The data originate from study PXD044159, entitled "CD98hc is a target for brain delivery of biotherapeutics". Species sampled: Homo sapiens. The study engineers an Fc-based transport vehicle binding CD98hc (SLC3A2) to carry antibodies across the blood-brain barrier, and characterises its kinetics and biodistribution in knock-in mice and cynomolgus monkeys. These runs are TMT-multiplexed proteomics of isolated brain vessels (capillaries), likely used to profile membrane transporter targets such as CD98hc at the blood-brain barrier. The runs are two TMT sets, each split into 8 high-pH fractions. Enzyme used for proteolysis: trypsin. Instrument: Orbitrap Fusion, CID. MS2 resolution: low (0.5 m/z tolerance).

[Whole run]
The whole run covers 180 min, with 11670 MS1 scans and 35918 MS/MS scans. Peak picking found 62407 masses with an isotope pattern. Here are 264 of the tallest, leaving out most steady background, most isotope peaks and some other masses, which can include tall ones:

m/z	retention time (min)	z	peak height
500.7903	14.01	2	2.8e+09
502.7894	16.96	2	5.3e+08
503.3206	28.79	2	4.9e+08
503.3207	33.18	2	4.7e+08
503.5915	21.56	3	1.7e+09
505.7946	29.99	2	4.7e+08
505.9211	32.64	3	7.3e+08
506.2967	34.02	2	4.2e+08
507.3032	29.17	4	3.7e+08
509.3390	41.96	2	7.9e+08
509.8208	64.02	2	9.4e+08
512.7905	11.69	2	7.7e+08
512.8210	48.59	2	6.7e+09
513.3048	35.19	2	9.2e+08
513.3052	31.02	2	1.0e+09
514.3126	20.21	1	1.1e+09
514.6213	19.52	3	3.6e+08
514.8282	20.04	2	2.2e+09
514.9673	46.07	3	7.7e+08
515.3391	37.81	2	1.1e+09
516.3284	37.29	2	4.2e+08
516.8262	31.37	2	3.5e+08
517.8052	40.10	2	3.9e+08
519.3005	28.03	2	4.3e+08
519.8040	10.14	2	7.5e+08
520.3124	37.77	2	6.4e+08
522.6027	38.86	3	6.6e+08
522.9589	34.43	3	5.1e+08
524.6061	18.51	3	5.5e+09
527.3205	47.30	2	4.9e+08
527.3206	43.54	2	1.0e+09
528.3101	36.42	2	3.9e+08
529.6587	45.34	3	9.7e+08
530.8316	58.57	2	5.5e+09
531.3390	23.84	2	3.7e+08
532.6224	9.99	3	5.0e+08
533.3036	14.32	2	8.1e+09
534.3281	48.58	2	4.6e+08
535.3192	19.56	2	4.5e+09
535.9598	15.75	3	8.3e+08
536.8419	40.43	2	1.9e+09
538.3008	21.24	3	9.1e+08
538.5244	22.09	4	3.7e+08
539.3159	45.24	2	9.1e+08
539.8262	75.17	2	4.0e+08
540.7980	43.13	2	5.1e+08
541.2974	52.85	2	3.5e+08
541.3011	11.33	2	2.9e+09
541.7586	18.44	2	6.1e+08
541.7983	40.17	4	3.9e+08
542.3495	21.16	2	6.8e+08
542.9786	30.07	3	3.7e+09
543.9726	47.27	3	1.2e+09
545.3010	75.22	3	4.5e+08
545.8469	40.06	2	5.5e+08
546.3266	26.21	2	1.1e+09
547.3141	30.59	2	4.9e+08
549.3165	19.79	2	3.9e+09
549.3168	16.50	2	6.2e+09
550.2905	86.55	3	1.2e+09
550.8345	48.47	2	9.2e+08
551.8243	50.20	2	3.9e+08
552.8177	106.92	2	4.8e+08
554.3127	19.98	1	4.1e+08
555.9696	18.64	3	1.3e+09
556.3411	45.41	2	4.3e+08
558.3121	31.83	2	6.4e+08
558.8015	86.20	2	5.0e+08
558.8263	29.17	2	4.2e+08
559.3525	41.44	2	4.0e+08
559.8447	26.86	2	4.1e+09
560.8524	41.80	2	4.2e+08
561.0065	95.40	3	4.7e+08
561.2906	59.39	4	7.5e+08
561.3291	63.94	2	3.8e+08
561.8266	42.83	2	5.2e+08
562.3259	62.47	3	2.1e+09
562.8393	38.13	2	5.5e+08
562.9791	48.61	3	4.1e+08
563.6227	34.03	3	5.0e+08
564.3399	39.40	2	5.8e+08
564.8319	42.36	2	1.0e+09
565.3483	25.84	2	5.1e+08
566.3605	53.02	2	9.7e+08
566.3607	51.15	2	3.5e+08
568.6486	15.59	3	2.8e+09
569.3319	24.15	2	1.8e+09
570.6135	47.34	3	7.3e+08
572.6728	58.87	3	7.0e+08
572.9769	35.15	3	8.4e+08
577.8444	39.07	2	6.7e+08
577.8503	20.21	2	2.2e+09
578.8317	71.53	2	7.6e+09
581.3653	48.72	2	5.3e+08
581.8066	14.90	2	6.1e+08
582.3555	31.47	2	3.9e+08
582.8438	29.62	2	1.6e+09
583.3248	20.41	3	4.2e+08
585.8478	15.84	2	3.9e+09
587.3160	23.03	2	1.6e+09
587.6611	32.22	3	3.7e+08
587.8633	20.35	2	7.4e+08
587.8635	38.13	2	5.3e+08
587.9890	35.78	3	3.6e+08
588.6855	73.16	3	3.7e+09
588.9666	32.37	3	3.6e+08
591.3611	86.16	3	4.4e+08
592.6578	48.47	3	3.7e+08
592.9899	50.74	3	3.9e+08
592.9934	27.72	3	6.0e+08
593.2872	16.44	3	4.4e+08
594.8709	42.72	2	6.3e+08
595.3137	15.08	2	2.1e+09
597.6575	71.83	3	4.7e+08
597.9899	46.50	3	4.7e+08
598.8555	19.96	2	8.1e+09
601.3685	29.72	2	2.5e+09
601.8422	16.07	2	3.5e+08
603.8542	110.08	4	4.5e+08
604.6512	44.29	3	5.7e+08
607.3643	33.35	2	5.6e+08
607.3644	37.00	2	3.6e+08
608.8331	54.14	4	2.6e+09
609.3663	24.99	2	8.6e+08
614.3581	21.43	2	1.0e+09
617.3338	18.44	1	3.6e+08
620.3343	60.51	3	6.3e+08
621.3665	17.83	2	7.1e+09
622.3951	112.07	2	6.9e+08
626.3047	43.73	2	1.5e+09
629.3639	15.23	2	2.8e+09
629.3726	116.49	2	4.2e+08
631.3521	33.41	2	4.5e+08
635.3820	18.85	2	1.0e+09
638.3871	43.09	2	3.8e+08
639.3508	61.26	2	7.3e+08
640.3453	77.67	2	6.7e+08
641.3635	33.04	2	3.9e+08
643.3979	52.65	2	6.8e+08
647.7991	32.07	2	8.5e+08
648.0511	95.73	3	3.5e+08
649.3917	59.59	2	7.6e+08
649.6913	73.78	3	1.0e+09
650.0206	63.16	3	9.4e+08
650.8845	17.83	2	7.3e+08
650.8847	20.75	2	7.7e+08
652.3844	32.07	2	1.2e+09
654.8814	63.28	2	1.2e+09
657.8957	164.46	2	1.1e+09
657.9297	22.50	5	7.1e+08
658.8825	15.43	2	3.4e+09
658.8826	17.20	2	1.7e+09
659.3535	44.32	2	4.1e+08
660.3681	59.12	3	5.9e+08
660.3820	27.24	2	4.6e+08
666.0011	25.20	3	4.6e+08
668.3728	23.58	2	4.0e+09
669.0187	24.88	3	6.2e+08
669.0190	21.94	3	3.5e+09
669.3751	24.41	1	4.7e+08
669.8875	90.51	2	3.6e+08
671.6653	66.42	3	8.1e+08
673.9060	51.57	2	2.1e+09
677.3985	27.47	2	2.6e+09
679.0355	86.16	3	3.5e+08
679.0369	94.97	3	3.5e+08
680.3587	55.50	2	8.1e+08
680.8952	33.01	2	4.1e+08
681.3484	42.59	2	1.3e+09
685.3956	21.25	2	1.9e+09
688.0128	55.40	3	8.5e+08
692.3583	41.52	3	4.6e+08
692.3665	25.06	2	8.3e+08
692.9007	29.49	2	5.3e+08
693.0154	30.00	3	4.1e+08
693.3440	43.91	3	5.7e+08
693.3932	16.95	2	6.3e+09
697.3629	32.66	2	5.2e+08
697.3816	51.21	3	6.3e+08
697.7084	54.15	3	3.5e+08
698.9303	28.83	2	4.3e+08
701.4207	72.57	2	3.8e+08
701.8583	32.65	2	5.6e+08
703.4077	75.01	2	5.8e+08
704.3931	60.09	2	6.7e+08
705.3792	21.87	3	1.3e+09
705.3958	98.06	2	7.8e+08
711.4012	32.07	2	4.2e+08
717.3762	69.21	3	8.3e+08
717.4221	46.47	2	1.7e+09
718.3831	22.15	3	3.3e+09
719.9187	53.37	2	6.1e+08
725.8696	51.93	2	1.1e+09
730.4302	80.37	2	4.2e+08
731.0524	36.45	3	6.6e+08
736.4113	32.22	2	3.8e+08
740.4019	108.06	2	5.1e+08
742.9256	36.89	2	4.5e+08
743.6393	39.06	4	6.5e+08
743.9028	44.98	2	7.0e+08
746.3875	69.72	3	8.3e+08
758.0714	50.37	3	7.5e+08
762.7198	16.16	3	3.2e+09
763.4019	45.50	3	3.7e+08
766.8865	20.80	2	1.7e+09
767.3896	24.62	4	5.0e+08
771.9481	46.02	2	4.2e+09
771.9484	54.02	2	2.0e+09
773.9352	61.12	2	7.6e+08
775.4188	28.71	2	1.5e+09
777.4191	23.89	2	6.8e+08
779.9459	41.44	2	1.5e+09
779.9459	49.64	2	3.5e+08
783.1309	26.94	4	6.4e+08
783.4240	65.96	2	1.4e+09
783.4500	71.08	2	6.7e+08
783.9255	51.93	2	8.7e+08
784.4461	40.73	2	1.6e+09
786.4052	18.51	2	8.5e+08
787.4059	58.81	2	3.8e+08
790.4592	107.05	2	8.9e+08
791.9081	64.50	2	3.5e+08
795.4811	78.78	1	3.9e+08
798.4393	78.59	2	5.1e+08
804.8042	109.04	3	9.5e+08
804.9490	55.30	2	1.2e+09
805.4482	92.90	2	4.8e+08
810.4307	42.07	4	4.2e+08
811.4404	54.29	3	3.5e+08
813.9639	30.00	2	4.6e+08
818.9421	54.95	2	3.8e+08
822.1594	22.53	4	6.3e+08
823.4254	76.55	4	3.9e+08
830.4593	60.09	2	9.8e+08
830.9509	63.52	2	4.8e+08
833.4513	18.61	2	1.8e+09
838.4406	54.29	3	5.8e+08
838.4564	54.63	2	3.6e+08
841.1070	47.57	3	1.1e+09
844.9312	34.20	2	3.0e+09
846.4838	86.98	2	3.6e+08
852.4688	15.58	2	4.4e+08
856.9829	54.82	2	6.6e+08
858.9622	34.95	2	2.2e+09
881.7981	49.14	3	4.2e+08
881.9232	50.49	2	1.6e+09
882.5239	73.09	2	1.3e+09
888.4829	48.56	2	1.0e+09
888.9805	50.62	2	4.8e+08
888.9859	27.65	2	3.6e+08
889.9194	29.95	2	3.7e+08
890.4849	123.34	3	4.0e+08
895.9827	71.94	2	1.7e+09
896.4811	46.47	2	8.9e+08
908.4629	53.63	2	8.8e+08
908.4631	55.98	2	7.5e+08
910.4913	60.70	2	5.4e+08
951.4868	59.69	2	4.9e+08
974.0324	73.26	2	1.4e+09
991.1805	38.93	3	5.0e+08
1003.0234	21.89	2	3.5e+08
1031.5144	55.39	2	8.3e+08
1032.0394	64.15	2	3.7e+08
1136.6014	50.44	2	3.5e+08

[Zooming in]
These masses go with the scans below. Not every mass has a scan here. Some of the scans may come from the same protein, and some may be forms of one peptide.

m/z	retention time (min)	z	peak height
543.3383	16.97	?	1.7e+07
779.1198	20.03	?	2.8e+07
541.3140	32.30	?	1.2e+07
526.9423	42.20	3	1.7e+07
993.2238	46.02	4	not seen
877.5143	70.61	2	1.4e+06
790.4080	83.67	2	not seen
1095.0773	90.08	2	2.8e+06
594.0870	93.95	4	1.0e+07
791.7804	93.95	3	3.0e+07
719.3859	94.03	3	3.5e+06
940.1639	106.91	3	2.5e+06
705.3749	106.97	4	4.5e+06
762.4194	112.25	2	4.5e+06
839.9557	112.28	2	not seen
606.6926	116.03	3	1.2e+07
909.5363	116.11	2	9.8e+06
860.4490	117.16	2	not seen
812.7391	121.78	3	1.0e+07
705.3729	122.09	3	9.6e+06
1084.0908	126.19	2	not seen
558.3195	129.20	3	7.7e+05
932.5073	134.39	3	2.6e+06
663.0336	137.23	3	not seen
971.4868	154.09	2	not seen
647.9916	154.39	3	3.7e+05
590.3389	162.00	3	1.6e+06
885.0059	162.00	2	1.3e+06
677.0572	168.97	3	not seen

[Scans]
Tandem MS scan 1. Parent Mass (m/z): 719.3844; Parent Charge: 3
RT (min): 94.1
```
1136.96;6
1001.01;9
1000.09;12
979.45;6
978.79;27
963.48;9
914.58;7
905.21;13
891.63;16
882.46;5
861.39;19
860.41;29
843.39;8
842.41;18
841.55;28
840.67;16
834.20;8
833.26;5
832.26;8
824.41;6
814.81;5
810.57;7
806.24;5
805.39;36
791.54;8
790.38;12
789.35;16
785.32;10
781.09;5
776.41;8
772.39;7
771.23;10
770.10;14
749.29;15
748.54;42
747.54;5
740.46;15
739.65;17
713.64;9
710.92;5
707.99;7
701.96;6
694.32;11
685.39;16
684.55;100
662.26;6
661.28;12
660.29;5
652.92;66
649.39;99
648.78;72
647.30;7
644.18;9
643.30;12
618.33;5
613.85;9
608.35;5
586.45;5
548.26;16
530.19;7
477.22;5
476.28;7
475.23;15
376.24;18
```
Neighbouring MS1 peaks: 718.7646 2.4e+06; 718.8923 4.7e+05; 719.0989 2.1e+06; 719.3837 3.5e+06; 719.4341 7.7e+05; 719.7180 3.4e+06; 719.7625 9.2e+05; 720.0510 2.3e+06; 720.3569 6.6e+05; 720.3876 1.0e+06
Interpreted peaks: y1 +K[TMT6plex] (376.24), y2 +V (475.23), y9++ (648.78), y10++ +A (684.55), y11++ +Q (748.54), y12++ +L (805.39), y13++ +A (840.67), y14++ +E (905.21), y15++ +F (978.79), y15+++ (652.92), b4 (477.22), b5 +A (548.26), b6 +L (661.28), b7 +Q (789.35), b8 +A (860.41), b14++ (785.32), b15++ +L (841.55), b5-H2O (530.19), b6-H2O (643.30), precursor-H2O+++ (713.64), b6 13C (662.26), b8 13C (861.39)
Proposed sequence: TVFEALQAPAC[Carbamidomethyl]HENLVK[TMT6plex]
Certainty: 99%
Source protein: AP-2 complex subunit alpha-2 (AP2A2, O94973)

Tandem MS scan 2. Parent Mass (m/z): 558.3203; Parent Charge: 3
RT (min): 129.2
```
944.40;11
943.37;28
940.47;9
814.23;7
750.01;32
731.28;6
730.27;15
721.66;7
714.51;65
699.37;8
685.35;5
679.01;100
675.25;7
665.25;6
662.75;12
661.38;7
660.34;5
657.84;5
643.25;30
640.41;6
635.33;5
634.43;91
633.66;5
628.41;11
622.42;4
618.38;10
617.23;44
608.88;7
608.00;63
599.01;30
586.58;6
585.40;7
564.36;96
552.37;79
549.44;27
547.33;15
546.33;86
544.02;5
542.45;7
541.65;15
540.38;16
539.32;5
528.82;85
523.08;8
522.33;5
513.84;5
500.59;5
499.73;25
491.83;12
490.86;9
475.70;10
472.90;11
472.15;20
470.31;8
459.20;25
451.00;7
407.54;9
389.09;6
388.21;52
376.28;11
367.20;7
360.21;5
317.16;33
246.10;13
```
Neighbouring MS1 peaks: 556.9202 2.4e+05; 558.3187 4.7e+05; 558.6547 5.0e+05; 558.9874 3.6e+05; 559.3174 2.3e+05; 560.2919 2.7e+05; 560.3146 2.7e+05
Interpreted peaks: y2 +AR (246.10), y3 +A (317.16), y4 +A (388.21), y5 +A (459.20), y6 +S (546.33), y7 +A (617.23), y8 +L (730.27), y11++ +GEE (523.08), b4 (628.41), b5 +G (685.35), b7 +EE (943.37), b7++ (472.15), b8++ +L (528.82), b9++ +A (564.36), b10++ +S (608.00), b11++ +A (643.25), b12++ +A (679.01), b13++ +A (714.51), b14++ +A (750.01), b10-H2O++ (599.01), b11-H2O++ (634.43), precursor-H2O+++ (552.37), y4 13C (389.09), y6 13C (547.33), y7 13C (618.38), y8 13C (731.28), b7 13C (944.40)
Proposed sequence: [TMT6plex]-ATLLGEELASAAAAR
Certainty: 99%
Source protein: Calcium-binding and coiled-coil domain-containing protein 1 (CALCOCO1, Q9P1Z2)

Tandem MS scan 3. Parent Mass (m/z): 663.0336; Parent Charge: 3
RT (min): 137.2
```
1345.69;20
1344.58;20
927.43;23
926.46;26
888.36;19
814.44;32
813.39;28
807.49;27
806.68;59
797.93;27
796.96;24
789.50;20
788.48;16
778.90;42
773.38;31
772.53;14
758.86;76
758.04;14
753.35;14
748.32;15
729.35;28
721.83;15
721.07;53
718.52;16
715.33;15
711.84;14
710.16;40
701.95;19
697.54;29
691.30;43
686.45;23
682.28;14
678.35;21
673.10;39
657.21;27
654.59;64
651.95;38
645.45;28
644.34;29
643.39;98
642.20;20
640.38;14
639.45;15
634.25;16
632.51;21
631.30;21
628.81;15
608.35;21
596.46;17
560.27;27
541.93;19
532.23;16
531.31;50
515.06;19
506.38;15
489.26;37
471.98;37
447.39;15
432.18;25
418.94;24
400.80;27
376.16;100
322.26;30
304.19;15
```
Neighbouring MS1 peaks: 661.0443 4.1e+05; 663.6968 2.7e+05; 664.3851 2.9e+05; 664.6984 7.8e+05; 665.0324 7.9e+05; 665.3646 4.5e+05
Interpreted peaks: y1 +K[TMT6plex] (376.16), y2 +A (447.39), y4 +PV (643.39), y4++ (322.26), y5 +E (772.53), y7++ +C[Carbamidomethyl]E (531.31), y10++ +PFI (710.16), y11++ +P (758.86), b2 +[TMT6plex]-EI (471.98), b5 +PPF (813.39), b6 +I (926.46), b8++ +C[Carbamidomethyl]E (608.35), b9 +E (1344.58), b9++ (673.10), b10++ +P (721.07), b12++ +VA (806.68), precursor-H2O+++ (657.21), y4 13C (644.34), b9 13C (1345.69)
Proposed sequence: [TMT6plex]-EIPPFIC[Carbamidomethyl]EEPVAK[TMT6plex]
Certainty: 90%
Source protein: Isoform 3 of Microtubule-associated protein 4 (MAP4, P27816-3)

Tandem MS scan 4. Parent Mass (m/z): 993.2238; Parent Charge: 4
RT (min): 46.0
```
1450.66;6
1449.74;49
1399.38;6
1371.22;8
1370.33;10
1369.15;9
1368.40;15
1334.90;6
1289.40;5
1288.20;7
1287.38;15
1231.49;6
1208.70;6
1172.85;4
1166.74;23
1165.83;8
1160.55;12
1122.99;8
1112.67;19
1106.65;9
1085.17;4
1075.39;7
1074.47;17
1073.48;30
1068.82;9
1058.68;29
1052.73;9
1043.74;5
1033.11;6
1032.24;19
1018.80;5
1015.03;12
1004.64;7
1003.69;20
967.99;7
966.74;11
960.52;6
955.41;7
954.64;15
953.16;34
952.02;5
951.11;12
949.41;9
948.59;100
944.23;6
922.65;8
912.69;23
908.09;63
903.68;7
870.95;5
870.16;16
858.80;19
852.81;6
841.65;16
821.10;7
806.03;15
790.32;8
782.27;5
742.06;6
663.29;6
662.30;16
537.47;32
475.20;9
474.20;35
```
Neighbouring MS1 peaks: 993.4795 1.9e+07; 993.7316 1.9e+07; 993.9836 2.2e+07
Interpreted peaks: nothing assigned
Proposed sequence: unknown

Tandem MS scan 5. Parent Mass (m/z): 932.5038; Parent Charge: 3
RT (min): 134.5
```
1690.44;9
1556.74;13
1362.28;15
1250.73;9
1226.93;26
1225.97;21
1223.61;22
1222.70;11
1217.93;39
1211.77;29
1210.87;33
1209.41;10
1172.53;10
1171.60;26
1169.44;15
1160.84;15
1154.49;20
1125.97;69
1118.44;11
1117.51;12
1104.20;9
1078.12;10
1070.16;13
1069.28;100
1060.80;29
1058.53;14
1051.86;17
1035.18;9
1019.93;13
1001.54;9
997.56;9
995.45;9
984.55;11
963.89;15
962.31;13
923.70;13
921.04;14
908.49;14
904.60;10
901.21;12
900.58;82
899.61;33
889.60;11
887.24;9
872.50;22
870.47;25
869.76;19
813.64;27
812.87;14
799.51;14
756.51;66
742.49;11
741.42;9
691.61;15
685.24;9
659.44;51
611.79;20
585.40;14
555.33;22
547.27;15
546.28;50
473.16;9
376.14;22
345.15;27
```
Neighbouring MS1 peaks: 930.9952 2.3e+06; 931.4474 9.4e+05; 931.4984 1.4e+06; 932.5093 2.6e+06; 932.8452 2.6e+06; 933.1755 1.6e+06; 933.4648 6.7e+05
Interpreted peaks: y1 +K[TMT6plex] (376.14), y3 +GL (546.28), y4 +I (659.44), y6 +NV (872.50), y9 +NGQ (1171.60), y14++ (900.58), y20++ (1225.97), b1 +[TMT6plex]-N[Deamidated] (345.15), b7 (995.45), b8++ +N (555.33), b9 +I (1222.70), b9++ (611.79), b11++ +C[Carbamidomethyl]E (756.51), b12++ +I (812.87), b13++ +N (869.76), b15++ +GQ (962.31), b16++ +N (1019.93), b17++ +V (1069.28), b18++ +I (1125.97), b20++ +GL (1210.87), y5-NH3 (741.42), y12-NH3 (1556.74), b14-H2O++ (889.60), y3 13C (547.27), y9 13C (1172.53)
Proposed sequence: [TMT6plex]-N[Deamidated]GLLTEHNIC[Carbamidomethyl]EINGQNVIGLK[TMT6plex]
Certainty: 90%
Source protein: Syntenin-1 (SDCBP, O00560)

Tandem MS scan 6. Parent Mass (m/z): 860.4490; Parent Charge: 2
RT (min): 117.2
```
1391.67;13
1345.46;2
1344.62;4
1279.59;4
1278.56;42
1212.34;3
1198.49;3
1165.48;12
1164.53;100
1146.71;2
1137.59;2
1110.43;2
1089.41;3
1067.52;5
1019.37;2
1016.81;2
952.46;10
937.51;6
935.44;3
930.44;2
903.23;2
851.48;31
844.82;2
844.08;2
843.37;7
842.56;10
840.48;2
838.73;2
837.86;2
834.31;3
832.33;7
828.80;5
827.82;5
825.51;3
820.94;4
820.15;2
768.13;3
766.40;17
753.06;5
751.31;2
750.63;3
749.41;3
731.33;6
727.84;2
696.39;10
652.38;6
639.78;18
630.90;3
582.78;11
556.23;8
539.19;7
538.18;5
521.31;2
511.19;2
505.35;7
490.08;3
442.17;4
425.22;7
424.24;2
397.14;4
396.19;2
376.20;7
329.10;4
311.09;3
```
Interpreted peaks: y1 +K[TMT6plex] (376.20), y2 +E (505.35), y3 +F (652.38), y4 +N (766.40), y5 +W (952.46), y6 +D (1067.52), y7 +P (1164.53), y7++ (582.78), y8 +N (1278.56), y8++ (639.78), y9 +I (1391.67), y9++ (696.39), y10++ +I (753.06), b3 +QSI (329.10), b4 +I (442.17), b5 +N (556.23), b11 (1344.62), y4-NH3 (749.41), y5-NH3 (935.44), b3-H2O (311.09), b4-H2O (424.24), b4-NH3 (425.22), b5-H2O (538.18), b5-NH3 (539.19), b7-NH3 (751.31), b10-NH3 (1198.49), precursor-H2O++ (851.48), y7 13C (1165.48), y8 13C (1279.59), b11 13C (1345.46)
Proposed sequence: QSIINPDWNFEK[TMT6plex]
Certainty: 99%
Source protein: Vesicle-fusing ATPase (NSF, P46459)

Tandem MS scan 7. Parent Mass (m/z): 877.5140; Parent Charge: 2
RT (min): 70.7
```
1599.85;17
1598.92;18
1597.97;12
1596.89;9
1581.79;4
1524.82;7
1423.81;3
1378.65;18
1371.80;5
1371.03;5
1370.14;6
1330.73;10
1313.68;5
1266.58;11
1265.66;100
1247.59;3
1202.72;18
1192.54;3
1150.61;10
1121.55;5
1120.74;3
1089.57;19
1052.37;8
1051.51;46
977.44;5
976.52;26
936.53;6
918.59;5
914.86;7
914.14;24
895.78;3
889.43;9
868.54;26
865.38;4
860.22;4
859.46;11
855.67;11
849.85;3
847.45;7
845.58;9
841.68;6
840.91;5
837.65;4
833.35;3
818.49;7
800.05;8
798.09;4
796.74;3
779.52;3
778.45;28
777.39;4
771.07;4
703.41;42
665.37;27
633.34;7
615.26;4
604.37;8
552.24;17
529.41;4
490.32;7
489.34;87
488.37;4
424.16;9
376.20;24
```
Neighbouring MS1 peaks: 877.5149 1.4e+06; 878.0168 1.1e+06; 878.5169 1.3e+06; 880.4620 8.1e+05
Interpreted peaks: y1 +K[TMT6plex] (376.20), y2 +I (489.34), y3 +D (604.37), y4 +V (703.41), y5 +D (818.49), y6 +A (889.43), y7 +S (976.52), y8 +L (1089.57), y9 +L (1202.72), y10 +Q (1330.73), b2 +[TMT6plex]-GH (424.16), b3 +Q (552.24), b4 +L (665.37), b5 +L (778.45), b6 +S (865.38), b7 +A (936.53), b8 +D (1051.51), b9 +V (1150.61), b10 +D (1265.66), b10++ (633.34), b11 +I (1378.65), y10-NH3 (1313.68), b6-H2O (847.45), b7-H2O (918.59), b10-H2O (1247.59), precursor-H2O++ (868.54), y2 13C (490.32), b5 13C (779.52), y7 13C (977.44), b8 13C (1052.37), b10 13C (1266.58)
Proposed sequence: [TMT6plex]-GHQLLSADVDIK[TMT6plex]
Certainty: 99%
Source protein: Vesicle-fusing ATPase (NSF, P46459)

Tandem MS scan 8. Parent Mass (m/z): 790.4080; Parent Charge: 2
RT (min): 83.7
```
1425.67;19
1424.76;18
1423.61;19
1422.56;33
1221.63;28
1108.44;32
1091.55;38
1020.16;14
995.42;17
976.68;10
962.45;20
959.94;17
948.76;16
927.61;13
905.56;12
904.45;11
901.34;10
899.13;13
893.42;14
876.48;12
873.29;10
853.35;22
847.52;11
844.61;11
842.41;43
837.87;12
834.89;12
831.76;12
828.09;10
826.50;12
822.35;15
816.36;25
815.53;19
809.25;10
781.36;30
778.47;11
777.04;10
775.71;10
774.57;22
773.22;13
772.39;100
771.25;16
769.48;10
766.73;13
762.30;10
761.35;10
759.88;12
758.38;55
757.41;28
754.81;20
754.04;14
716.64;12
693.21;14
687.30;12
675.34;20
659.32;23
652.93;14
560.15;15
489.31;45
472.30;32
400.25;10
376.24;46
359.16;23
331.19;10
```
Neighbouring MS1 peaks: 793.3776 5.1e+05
Interpreted peaks: y3 +WQR (489.31), y6 +GFE (822.35), y7 +A (893.42), y9 +SQ (1108.44), y10 +I (1221.63), b1 +[TMT6plex]-E (359.16), b2 +I (472.30), b4 +SQ (687.30), b5 +A (758.38), b6 +G (815.53), b7 +F (962.45), b8 +E (1091.55), a1 (331.19), a4 (659.32), precursor-H2O++ (781.36)
Proposed sequence: [TMT6plex]-EISQAGFEWQR
Certainty: 99%
Source protein: Isoform 3 of Microtubule-associated protein 4 (MAP4, P27816-3)

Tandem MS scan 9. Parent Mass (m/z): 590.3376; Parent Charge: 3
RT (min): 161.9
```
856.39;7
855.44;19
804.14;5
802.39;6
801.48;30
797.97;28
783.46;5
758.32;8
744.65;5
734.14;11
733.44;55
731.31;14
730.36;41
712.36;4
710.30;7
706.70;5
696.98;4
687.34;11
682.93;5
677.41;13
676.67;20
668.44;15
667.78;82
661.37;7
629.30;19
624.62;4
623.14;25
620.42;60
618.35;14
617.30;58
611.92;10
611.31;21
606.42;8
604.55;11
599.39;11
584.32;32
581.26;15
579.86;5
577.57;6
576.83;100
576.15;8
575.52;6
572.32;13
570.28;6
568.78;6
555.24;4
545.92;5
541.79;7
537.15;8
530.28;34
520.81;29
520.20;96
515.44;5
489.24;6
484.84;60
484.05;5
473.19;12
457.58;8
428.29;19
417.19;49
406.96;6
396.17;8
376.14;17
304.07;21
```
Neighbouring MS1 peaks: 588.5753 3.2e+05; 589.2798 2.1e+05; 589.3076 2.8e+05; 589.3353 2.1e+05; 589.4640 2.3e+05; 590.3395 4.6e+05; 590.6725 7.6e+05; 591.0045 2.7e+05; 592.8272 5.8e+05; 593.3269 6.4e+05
Interpreted peaks: y2 +ER (304.07), y3 +I (417.19), y4 +L (530.28), y5 +S (617.30), y6 +L (730.36), y7 +A (801.48), y10++ +PAL (541.79), y11++ +G (570.28), b5 (687.34), b7 +PA (855.44), b7++ (428.29), b8++ +L (484.84), b9++ +A (520.20), b10++ +L (576.83), b11++ +S (620.42), b13++ +LI (733.44), b14++ +E (797.97), y6-H2O (712.36), y7-H2O (783.46), b11-H2O++ (611.31), precursor-H2O+++ (584.32), y5 13C (618.35), y6 13C (731.31), y7 13C (802.39), b7 13C (856.39)
Proposed sequence: [TMT6plex]-EEAAGPALALSLIER
Certainty: 99%
Source protein: Isoform 2 of 1-phosphatidylinositol 4,5-bisphosphate phosphodiesterase delta-1 (PLCD1, P51178-2) (or a close relative)

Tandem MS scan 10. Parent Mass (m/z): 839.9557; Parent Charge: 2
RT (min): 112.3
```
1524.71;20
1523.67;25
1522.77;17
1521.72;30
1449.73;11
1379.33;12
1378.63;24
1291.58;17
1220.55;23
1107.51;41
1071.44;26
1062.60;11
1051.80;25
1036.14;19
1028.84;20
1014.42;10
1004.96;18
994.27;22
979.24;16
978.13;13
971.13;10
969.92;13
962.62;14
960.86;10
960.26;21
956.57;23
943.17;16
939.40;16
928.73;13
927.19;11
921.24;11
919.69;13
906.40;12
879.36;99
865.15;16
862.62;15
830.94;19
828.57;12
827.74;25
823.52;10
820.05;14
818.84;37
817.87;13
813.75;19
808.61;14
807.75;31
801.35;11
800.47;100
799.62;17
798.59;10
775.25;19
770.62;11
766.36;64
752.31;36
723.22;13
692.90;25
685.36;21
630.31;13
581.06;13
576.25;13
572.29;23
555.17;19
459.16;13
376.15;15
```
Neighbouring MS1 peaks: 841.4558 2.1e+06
Interpreted peaks: y4 (555.17), y6 +PA (723.22), y7 +R (879.36), y8 +D (994.27), y9 +I (1107.51), y10 +L (1220.55), y11 +A (1291.58), y12 +S (1378.63), b3 +[TMT6plex]-ASA (459.16), b4 +L (572.29), b5 +I (685.36), b6 +D (800.47), b7 +R (956.57), b12++ (766.36), b7-NH3 (939.40), precursor-H2O++ (830.94), b6 13C (801.35)
Proposed sequence: [TMT6plex]-ASALIDRPAPYFE
Certainty: 99%
Source protein: Band 4.1-like protein 3 (EPB41L3, Q9Y2J2)

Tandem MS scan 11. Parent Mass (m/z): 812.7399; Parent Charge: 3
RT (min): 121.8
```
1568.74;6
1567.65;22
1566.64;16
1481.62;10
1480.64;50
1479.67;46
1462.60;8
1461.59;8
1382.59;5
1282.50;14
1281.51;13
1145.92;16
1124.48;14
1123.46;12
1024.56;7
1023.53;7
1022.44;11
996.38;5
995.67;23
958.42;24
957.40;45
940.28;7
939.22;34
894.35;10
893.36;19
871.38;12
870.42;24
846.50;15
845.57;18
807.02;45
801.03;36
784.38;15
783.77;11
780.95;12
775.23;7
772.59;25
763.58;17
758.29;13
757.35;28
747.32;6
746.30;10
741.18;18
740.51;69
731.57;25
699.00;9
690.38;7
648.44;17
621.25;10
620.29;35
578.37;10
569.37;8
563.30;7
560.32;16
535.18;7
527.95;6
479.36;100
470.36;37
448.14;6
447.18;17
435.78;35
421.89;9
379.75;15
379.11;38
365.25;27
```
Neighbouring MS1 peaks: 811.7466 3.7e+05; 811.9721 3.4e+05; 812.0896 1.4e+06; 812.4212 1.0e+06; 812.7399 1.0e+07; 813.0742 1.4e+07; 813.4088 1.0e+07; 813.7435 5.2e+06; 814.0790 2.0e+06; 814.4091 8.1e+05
Interpreted peaks: y4 (447.18), y5 +L (560.32), y7 +GE (746.30), y9++ +C[Carbamidomethyl]Y (535.18), y12 +LEA (1382.59), y13 +P (1479.67), y13++ (740.51), b8 (957.40), b8++ (479.36), b9++ +P (527.95), b16++ (939.22), b17++ +L (995.67), y19+++ or y13-H2O++ (731.57), y10-NH3 or b20-NH3++ (1123.46), precursor-H2O+++ (807.02), y4 13C (448.14), y7 13C (747.32), b8 13C (958.42), y13 13C (1480.64)
Proposed sequence: MLRQQRSGPLEAC[Carbamidomethyl]YGELGQSR
Certainty: 45%
Runners-up: other [55%]
Source protein: Myotubularin-related protein 10 (MTMR10, Q9NXD2), if the peptide is right

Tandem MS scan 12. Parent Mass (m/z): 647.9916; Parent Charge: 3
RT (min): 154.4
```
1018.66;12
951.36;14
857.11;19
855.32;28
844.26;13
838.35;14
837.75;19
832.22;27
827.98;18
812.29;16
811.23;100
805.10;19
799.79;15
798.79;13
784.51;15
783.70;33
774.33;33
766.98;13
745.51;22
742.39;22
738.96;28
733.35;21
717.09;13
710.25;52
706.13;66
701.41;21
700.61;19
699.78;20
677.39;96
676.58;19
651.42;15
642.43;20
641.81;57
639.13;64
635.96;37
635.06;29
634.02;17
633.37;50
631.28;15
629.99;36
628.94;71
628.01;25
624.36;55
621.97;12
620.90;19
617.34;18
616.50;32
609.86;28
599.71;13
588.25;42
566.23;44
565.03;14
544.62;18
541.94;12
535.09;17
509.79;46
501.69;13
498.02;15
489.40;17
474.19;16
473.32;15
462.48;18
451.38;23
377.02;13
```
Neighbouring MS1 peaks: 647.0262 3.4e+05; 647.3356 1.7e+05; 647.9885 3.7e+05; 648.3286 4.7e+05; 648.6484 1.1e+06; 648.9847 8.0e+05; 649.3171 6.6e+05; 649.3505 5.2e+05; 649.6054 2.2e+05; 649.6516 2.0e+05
Interpreted peaks: y5 (710.25), y6 +T (811.23), b5 (742.39), b6 +I (855.32), b7 +Y (1018.66), b7++ (509.79), b8++ +L (566.23), y6 13C (812.29)
Proposed sequence: [TMT6plex]-VNEIGIYLTDC[Carbamidomethyl]MER
Certainty: 90%
Source protein: Ectonucleoside triphosphate diphosphohydrolase 1 (ENTPD1, P49961)

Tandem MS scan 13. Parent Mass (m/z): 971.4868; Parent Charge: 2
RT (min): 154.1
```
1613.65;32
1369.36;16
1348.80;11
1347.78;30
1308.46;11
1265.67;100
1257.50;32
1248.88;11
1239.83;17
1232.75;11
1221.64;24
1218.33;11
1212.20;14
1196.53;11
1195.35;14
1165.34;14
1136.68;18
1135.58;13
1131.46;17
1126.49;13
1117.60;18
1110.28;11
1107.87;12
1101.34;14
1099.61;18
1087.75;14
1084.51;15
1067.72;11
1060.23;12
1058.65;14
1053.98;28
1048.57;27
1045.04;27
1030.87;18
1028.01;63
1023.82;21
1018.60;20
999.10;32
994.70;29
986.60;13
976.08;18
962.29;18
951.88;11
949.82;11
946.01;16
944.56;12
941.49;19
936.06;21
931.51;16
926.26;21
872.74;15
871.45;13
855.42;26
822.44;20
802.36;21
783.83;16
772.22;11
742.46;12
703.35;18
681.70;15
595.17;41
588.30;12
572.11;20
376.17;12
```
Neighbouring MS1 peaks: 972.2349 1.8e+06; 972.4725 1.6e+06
Same neutral mass as scan 12, at another charge and at about the same time. Recurring here: scan 12's b5, b6 and b7.
Interpreted peaks: y4 (595.17), y10 (1257.50), y13 +NEI (1613.65), b5 (742.46), b6 +I (855.42), b7 +Y (1018.60), b8 +L (1131.46), b9 +T (1232.75), b10 +D (1347.78), precursor-H2O++ (962.29), b10 13C (1348.80)
Proposed sequence: [TMT6plex]-VNEIGIYLTDC[Carbamidomethyl]MER
Certainty: 99%
Source protein: Ectonucleoside triphosphate diphosphohydrolase 1 (ENTPD1, P49961)

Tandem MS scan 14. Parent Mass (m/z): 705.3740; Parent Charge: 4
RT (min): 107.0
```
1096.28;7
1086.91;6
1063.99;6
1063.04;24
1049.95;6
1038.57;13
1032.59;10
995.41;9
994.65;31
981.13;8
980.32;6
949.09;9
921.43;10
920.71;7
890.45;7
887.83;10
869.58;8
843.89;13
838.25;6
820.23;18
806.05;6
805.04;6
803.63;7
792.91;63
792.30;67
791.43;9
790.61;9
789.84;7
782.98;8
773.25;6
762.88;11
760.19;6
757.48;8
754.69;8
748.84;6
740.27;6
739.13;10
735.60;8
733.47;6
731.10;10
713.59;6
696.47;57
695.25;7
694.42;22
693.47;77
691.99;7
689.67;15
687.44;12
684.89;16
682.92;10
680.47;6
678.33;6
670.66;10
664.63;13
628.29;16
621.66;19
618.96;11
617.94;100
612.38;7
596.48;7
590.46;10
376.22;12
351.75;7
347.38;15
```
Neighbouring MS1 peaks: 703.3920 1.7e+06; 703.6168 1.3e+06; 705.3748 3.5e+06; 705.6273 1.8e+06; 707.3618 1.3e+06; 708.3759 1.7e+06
Interpreted peaks: y1 +K[TMT6plex] (376.22), y3 +GY (596.48), y4 +P (693.47), y4++ (347.38), y8++ (617.94), b12++ (792.30), b14++ +PC[Carbamidomethyl] (921.43), b15++ +F (994.65), b16++ +H (1063.04), y4 13C (694.42)
Proposed sequence: [TMT6plex]-DIQVASNEILRDPC[Carbamidomethyl]FHPGYK[TMT6plex] at M+1
Certainty: 85%
Runners-up: other [15%]
Source protein: Ectonucleoside triphosphate diphosphohydrolase 1 (ENTPD1, P49961)

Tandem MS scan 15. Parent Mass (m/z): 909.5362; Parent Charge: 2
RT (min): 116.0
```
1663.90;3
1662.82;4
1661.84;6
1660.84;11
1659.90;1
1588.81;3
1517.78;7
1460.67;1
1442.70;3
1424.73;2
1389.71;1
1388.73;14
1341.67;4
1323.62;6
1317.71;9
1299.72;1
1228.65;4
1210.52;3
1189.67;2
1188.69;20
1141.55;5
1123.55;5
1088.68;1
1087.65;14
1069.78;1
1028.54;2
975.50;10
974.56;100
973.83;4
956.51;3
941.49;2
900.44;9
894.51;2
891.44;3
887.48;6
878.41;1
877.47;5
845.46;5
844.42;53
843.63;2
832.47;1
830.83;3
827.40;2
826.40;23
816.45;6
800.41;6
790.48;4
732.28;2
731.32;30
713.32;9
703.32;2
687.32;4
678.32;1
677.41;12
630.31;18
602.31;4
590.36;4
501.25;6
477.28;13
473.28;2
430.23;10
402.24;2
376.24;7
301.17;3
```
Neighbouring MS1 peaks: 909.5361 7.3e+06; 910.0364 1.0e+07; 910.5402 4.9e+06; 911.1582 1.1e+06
Interpreted peaks: y1 +K[TMT6plex] (376.24), y2 +T (477.28), y3 +I (590.36), y4 +S (677.41), y5 +L (790.48), y6 +S (877.47), y7 +P (974.56), y8 +L (1087.65), y9 +T (1188.69), y10 +E (1317.71), y11 +A (1388.73), y12 +E (1517.78), b1 +[TMT6plex]-A (301.17), b2 +E (430.23), b3 +A (501.25), b4 +E (630.31), b5 +T (731.32), b6 +L (844.42), b7 +P (941.49), b8 +S (1028.54), b9 +L (1141.55), b10 +S (1228.65), b11 +I (1341.67), b12 +T (1442.70), y7-H2O (956.51), y10-H2O (1299.72), b5-H2O (713.32), b6-H2O (826.40), b9-H2O (1123.55), b10-H2O (1210.52), b11-H2O (1323.62), b12-H2O (1424.73), a2 (402.24), a3 (473.28), a4 (602.31), a6 (816.45), precursor-H2O++ (900.44), y4 13C (678.32), b5 13C (732.28), b6 13C (845.46), y6 13C (878.41), y7 13C (975.50), y8 13C (1088.68), y9 13C (1189.67), y11 13C (1389.71)
Proposed sequence: [TMT6plex]-AEAETLPSLSITK[TMT6plex]
Certainty: 99%
Source protein: Bifunctional 3'-phosphoadenosine 5'-phosphosulfate synthase 2 (PAPSS2, O95340)

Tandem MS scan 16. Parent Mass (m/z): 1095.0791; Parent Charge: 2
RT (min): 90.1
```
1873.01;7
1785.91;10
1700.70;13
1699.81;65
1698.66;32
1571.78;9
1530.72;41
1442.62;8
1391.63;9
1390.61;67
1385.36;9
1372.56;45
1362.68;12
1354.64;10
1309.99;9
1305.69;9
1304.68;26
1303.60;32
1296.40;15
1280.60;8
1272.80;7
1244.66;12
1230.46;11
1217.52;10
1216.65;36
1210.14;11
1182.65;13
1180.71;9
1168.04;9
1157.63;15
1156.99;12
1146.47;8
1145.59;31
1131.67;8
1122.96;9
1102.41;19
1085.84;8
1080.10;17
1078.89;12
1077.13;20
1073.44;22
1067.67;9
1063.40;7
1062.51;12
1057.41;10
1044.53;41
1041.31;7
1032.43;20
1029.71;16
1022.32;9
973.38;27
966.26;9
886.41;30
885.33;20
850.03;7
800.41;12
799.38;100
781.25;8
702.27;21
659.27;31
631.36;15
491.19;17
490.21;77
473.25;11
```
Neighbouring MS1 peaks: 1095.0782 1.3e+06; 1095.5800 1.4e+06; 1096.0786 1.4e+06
Interpreted peaks: y2 +NK[TMT6plex] (490.21), y4 +PD (702.27), y5 +P (799.38), y6 +S (886.41), y7 +S (973.38), y8 +A (1044.53), y9 +L (1157.63), y12 +PEF (1530.72), y14 +PA (1698.66), y14++ (850.03), y15 +S (1785.91), y16 +S (1873.01), b3 +[TMT6plex]-SSS (491.19), b5 +PA (659.27), b7 +PE (885.33), b8 +F (1032.43), b9 +L (1145.59), b10 +A (1216.65), b11 +S (1303.60), b12 +S (1390.61), b15 +PPD (1699.81), y5-H2O (781.25), b12-H2O (1372.56), a5 (631.36), a12 (1362.68), y2-NH3 or b3-H2O (473.25), precursor-H2O++ (1085.84), y5 13C (800.41), b9 13C (1146.47), b10 13C (1217.52), b12 13C (1391.63), b15 13C (1700.70)
Proposed sequence: [TMT6plex]-SSSPAPEFLASSPPDNK[TMT6plex]
Certainty: 99%
Source protein: FERM, ARHGEF and pleckstrin domain-containing protein 1 (FARP1, Q9Y4F1)

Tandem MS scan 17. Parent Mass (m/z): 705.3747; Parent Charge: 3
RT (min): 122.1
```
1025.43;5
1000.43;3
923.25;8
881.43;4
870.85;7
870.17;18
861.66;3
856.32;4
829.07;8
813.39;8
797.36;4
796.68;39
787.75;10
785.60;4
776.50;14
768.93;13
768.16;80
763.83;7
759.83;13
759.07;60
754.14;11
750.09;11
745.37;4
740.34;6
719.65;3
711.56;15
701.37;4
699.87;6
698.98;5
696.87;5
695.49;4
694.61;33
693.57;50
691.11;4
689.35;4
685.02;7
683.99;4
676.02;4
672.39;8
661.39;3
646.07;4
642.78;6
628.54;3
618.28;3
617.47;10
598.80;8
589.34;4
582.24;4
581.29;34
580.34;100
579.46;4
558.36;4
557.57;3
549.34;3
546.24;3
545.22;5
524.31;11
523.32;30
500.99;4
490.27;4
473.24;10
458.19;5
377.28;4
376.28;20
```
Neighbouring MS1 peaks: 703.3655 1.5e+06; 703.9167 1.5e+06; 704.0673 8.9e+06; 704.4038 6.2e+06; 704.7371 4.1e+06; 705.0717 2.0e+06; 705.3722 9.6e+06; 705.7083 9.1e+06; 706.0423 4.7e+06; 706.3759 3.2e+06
Interpreted peaks: y1 +K[TMT6plex] (376.28), y2 +F (523.32), y3 +G (580.34), y4 +I (693.57), y6 +ST (881.43), y8++ +FE (579.46), y14++ (923.25), b10++ (617.47), b12++ +ST (711.56), b13++ +I (768.16), b14++ +G (796.68), b15++ +F (870.17), y5-H2O (776.50), b13-H2O++ (759.07), y1 13C (377.28), y2 13C (524.31), y3 13C (581.29)
Proposed sequence: IRPGEFEQFESTIGFK[TMT6plex]
Certainty: 99%
Source protein: Band 4.1-like protein 3 (EPB41L3, Q9Y2J2)

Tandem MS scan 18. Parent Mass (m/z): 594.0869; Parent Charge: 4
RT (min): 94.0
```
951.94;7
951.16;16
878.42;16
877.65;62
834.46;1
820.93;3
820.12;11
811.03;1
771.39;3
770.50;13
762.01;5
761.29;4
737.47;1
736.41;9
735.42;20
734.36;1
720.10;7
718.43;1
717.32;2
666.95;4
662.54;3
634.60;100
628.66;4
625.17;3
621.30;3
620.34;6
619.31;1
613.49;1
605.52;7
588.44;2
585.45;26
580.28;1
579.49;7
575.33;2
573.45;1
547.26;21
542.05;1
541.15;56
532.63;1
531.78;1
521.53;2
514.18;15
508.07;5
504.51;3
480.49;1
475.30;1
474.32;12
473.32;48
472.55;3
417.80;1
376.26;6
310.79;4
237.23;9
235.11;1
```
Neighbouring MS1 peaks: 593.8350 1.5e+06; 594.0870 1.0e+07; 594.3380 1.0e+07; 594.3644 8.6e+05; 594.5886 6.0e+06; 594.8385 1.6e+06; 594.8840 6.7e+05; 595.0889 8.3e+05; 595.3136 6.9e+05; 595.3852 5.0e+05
Interpreted peaks: y1 +K[TMT6plex] (376.26), y2 +P (473.32), y2++ (237.23), y3 +F (620.34), y3++ (310.79), y4 +D (735.42), y10++ (666.95), b7++ (605.52), b8++ +N (662.54), b9++ +D (720.10), b10++ +T (770.50), b11++ +V (820.12), b12++ +D (877.65), b13++ +F (951.16), y4-H2O (717.32), y2 13C (474.32), y3 13C (621.30), y4-H2O 13C (718.43), y4 13C (736.41)
Proposed sequence: [TMT6plex]-K[TMT6plex]PIEDPANDTVDFPK[TMT6plex]
Certainty: 99%
Source protein: Catenin delta-1 (CTNND1, O60716)

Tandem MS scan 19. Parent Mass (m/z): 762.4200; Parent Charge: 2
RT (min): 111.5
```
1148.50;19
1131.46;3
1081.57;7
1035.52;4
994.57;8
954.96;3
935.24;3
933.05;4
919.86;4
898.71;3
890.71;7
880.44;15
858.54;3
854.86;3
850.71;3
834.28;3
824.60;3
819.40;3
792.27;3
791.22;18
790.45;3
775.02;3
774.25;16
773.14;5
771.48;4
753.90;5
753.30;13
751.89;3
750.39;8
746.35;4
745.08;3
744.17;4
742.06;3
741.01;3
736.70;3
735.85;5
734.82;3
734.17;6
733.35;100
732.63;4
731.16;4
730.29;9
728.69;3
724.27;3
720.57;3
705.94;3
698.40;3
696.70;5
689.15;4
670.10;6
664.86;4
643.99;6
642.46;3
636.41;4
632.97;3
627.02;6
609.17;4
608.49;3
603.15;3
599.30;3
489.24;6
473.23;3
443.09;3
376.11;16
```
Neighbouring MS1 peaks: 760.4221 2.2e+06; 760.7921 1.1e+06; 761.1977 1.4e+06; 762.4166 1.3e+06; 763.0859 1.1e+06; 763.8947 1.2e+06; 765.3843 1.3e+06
Interpreted peaks: y1 +K[TMT6plex] (376.11), y2 +I (489.24), y3 +F (636.41), y4 +P (733.35), y5 +F (880.44), y6 +N (994.57), y7 +S (1081.57), b4 (443.09), b7 +SNF (791.22), b9 +PF (1035.52), b10 +I (1148.50), b7-H2O (773.14), b7-NH3 (774.25), b10-NH3 (1131.46), precursor-H2O++ (753.30), y4 13C (734.17), b7 13C (792.27)
Proposed sequence: IAEESNFPFIK[TMT6plex]
Certainty: 99%
Source protein: Vesicle-fusing ATPase (NSF, P46459)

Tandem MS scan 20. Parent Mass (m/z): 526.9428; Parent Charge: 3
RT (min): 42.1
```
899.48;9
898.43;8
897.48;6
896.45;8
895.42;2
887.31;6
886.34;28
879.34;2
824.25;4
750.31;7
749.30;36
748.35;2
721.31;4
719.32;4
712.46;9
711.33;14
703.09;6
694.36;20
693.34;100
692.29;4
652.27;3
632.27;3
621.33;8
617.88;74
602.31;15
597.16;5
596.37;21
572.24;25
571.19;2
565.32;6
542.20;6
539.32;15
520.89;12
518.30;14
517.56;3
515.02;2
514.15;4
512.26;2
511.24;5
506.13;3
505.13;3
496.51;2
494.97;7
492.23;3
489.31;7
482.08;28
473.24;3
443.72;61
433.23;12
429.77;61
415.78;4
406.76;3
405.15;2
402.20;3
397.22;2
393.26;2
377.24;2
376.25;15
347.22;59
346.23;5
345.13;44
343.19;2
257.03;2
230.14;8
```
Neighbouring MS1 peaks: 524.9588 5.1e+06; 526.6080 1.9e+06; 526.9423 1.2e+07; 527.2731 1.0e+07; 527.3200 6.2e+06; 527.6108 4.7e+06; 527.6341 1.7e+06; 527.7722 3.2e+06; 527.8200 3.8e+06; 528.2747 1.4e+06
Interpreted peaks: y1 +K[TMT6plex] (376.25), y2 +Y (539.32), y3 +G (596.37), y4 +P (693.34), y4++ (347.22), y5++ +H (415.78), y6++ +F (489.31), y8++ +PC[Carbamidomethyl] (617.88), b1 +[TMT6plex]-D (345.13), b4 +PC[Carbamidomethyl]F (749.30), b5 +H (886.34), b5++ (443.72), b6++ +P (492.23), b3 or b8++ (602.31), y1 13C (377.24), y4 13C (694.36), b4 13C (750.31), b5 13C (887.31)
Proposed sequence: [TMT6plex]-DPC[Carbamidomethyl]FHPGYK[TMT6plex]
Certainty: 99%
Source protein: Ectonucleoside triphosphate diphosphohydrolase 1 (ENTPD1, P49961)

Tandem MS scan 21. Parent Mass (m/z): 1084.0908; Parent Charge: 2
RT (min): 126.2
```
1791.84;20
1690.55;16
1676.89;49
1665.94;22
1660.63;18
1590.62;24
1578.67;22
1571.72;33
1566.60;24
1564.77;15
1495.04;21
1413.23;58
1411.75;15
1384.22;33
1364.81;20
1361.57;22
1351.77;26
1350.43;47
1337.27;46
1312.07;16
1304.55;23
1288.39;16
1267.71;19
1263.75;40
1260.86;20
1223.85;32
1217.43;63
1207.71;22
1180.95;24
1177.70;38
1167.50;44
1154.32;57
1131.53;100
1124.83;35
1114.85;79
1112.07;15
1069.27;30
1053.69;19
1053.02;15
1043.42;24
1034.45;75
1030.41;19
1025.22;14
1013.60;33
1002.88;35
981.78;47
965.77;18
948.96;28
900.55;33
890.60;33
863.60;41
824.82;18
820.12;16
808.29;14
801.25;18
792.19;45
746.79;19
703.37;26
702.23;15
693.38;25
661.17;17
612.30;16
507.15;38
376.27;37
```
Interpreted peaks: y1 +K[TMT6plex] (376.27), y4 +SDD (693.38), y6 +GL (863.60), y10 (1267.71), b6 (900.55), b7 +I (1013.60), b14 (1676.89), b15 +D (1791.84), b8-NH3 (1053.69)
Proposed sequence: [TMT6plex]-SVEQQVIGFSGLSDDK[TMT6plex]
Certainty: 99%
Source protein: BAG family molecular chaperone regulator 5 (BAG5, Q9UL15)

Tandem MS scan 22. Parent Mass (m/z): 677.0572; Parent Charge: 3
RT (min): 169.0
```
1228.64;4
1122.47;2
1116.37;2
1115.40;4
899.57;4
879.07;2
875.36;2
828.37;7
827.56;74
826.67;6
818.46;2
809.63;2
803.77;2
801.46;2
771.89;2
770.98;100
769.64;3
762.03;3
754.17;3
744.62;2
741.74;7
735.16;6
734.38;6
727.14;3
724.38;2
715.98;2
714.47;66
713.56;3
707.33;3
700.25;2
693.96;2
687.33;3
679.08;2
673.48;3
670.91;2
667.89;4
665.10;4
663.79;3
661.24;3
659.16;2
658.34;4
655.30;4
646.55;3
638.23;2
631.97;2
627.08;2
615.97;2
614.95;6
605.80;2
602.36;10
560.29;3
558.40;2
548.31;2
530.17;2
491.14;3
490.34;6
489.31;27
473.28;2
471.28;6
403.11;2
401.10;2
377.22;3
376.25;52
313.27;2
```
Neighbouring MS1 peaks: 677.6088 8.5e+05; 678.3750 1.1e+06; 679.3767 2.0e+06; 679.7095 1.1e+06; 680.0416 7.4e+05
Interpreted peaks: y1 +K[TMT6plex] (376.25), y2 +L (489.31), y3 +L (602.36), y4 +A (673.48), y5 +Q (801.46), b8 (1115.40), b8++ (558.40), b9 +L (1228.64), b9++ (614.95), b11++ +QA (714.47), b12++ +L (770.98), b13++ +L (827.56), y2-H2O (471.28), y1 13C (377.22), y2 13C (490.34), b8 13C (1116.37)
Proposed sequence: [TMT6plex]-LGLQDDEDLQALLK[TMT6plex]
Certainty: 90%
Source protein: Isoform 2 of 1-phosphatidylinositol 4,5-bisphosphate phosphodiesterase delta-1 (PLCD1, P51178-2)

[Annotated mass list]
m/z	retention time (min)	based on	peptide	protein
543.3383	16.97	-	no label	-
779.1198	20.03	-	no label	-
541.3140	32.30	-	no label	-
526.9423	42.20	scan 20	[TMT6plex]-DPC[Carbamidomethyl]FHPGYK[TMT6plex]	ENTPD1
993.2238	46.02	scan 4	no label	-
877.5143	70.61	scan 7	[TMT6plex]-GHQLLSADVDIK[TMT6plex]	NSF
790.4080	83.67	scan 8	[TMT6plex]-EISQAGFEWQR	MAP4
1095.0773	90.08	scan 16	[TMT6plex]-SSSPAPEFLASSPPDNK[TMT6plex]	FARP1
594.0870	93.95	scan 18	[TMT6plex]-K[TMT6plex]PIEDPANDTVDFPK[TMT6plex]	CTNND1
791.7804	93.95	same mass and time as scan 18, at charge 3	[TMT6plex]-K[TMT6plex]PIEDPANDTVDFPK[TMT6plex]	CTNND1
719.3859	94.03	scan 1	TVFEALQAPAC[Carbamidomethyl]HENLVK[TMT6plex]	AP2A2
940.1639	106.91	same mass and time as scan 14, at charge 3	[TMT6plex]-DIQVASNEILRDPC[Carbamidomethyl]FHPGYK[TMT6plex] at M+1	ENTPD1
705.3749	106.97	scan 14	[TMT6plex]-DIQVASNEILRDPC[Carbamidomethyl]FHPGYK[TMT6plex] at M+1	ENTPD1
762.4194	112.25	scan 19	IAEESNFPFIK[TMT6plex]	NSF
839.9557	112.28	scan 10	[TMT6plex]-ASALIDRPAPYFE	EPB41L3
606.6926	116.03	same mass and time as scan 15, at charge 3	[TMT6plex]-AEAETLPSLSITK[TMT6plex]	PAPSS2
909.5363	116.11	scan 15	[TMT6plex]-AEAETLPSLSITK[TMT6plex]	PAPSS2
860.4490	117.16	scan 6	QSIINPDWNFEK[TMT6plex]	NSF
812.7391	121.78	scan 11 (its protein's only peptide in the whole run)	MLRQQRSGPLEAC[Carbamidomethyl]YGELGQSR (only a guess)	MTMR10, if the peptide is right (rests on one peptide)
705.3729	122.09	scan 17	IRPGEFEQFESTIGFK[TMT6plex]	EPB41L3
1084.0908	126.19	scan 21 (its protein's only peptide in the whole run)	[TMT6plex]-SVEQQVIGFSGLSDDK[TMT6plex]	BAG5 (rests on one peptide)
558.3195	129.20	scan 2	[TMT6plex]-ATLLGEELASAAAAR	CALCOCO1
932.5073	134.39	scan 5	[TMT6plex]-N[Deamidated]GLLTEHNIC[Carbamidomethyl]EINGQNVIGLK[TMT6plex]	SDCBP
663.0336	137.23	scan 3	[TMT6plex]-EIPPFIC[Carbamidomethyl]EEPVAK[TMT6plex]	MAP4
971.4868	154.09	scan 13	[TMT6plex]-VNEIGIYLTDC[Carbamidomethyl]MER	ENTPD1
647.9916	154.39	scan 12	[TMT6plex]-VNEIGIYLTDC[Carbamidomethyl]MER	ENTPD1
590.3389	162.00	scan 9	[TMT6plex]-EEAAGPALALSLIER	PLCD1 (or a close relative)
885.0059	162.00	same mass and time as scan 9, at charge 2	[TMT6plex]-EEAAGPALALSLIER	PLCD1 (or a close relative)
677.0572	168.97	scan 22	[TMT6plex]-LGLQDDEDLQALLK[TMT6plex]	PLCD1

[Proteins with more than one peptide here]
- Scans 3 and 8: 2 peptides of Isoform 3 of Microtubule-associated protein 4 (MAP4, P27816-3). These scans cover residues 33-43 and 381-393 of its 539 residues.
- Scans 6, 7 and 19: 3 peptides of Vesicle-fusing ATPase (NSF, P46459). These scans cover residues 206-217, 416-427 and 556-566 of its 744 residues.
- Scans 9 and 22: 2 peptides of Isoform 2 of 1-phosphatidylinositol 4,5-bisphosphate phosphodiesterase delta-1 (PLCD1, P51178-2). These scans cover residues 32-45 and 264-278 of its 777 residues. 1 of the peptides could also come from a close relative.
- Scans 10 and 17: 2 peptides of Band 4.1-like protein 3 (EPB41L3, Q9Y2J2). These scans cover residues 351-366 and 419-431 of its 1087 residues.
- Scans 12, 13, 14 and 20: 3 peptides of Ectonucleoside triphosphate diphosphohydrolase 1 (ENTPD1, P49961). These scans cover residues 98-111 and 269-288 of its 510 residues.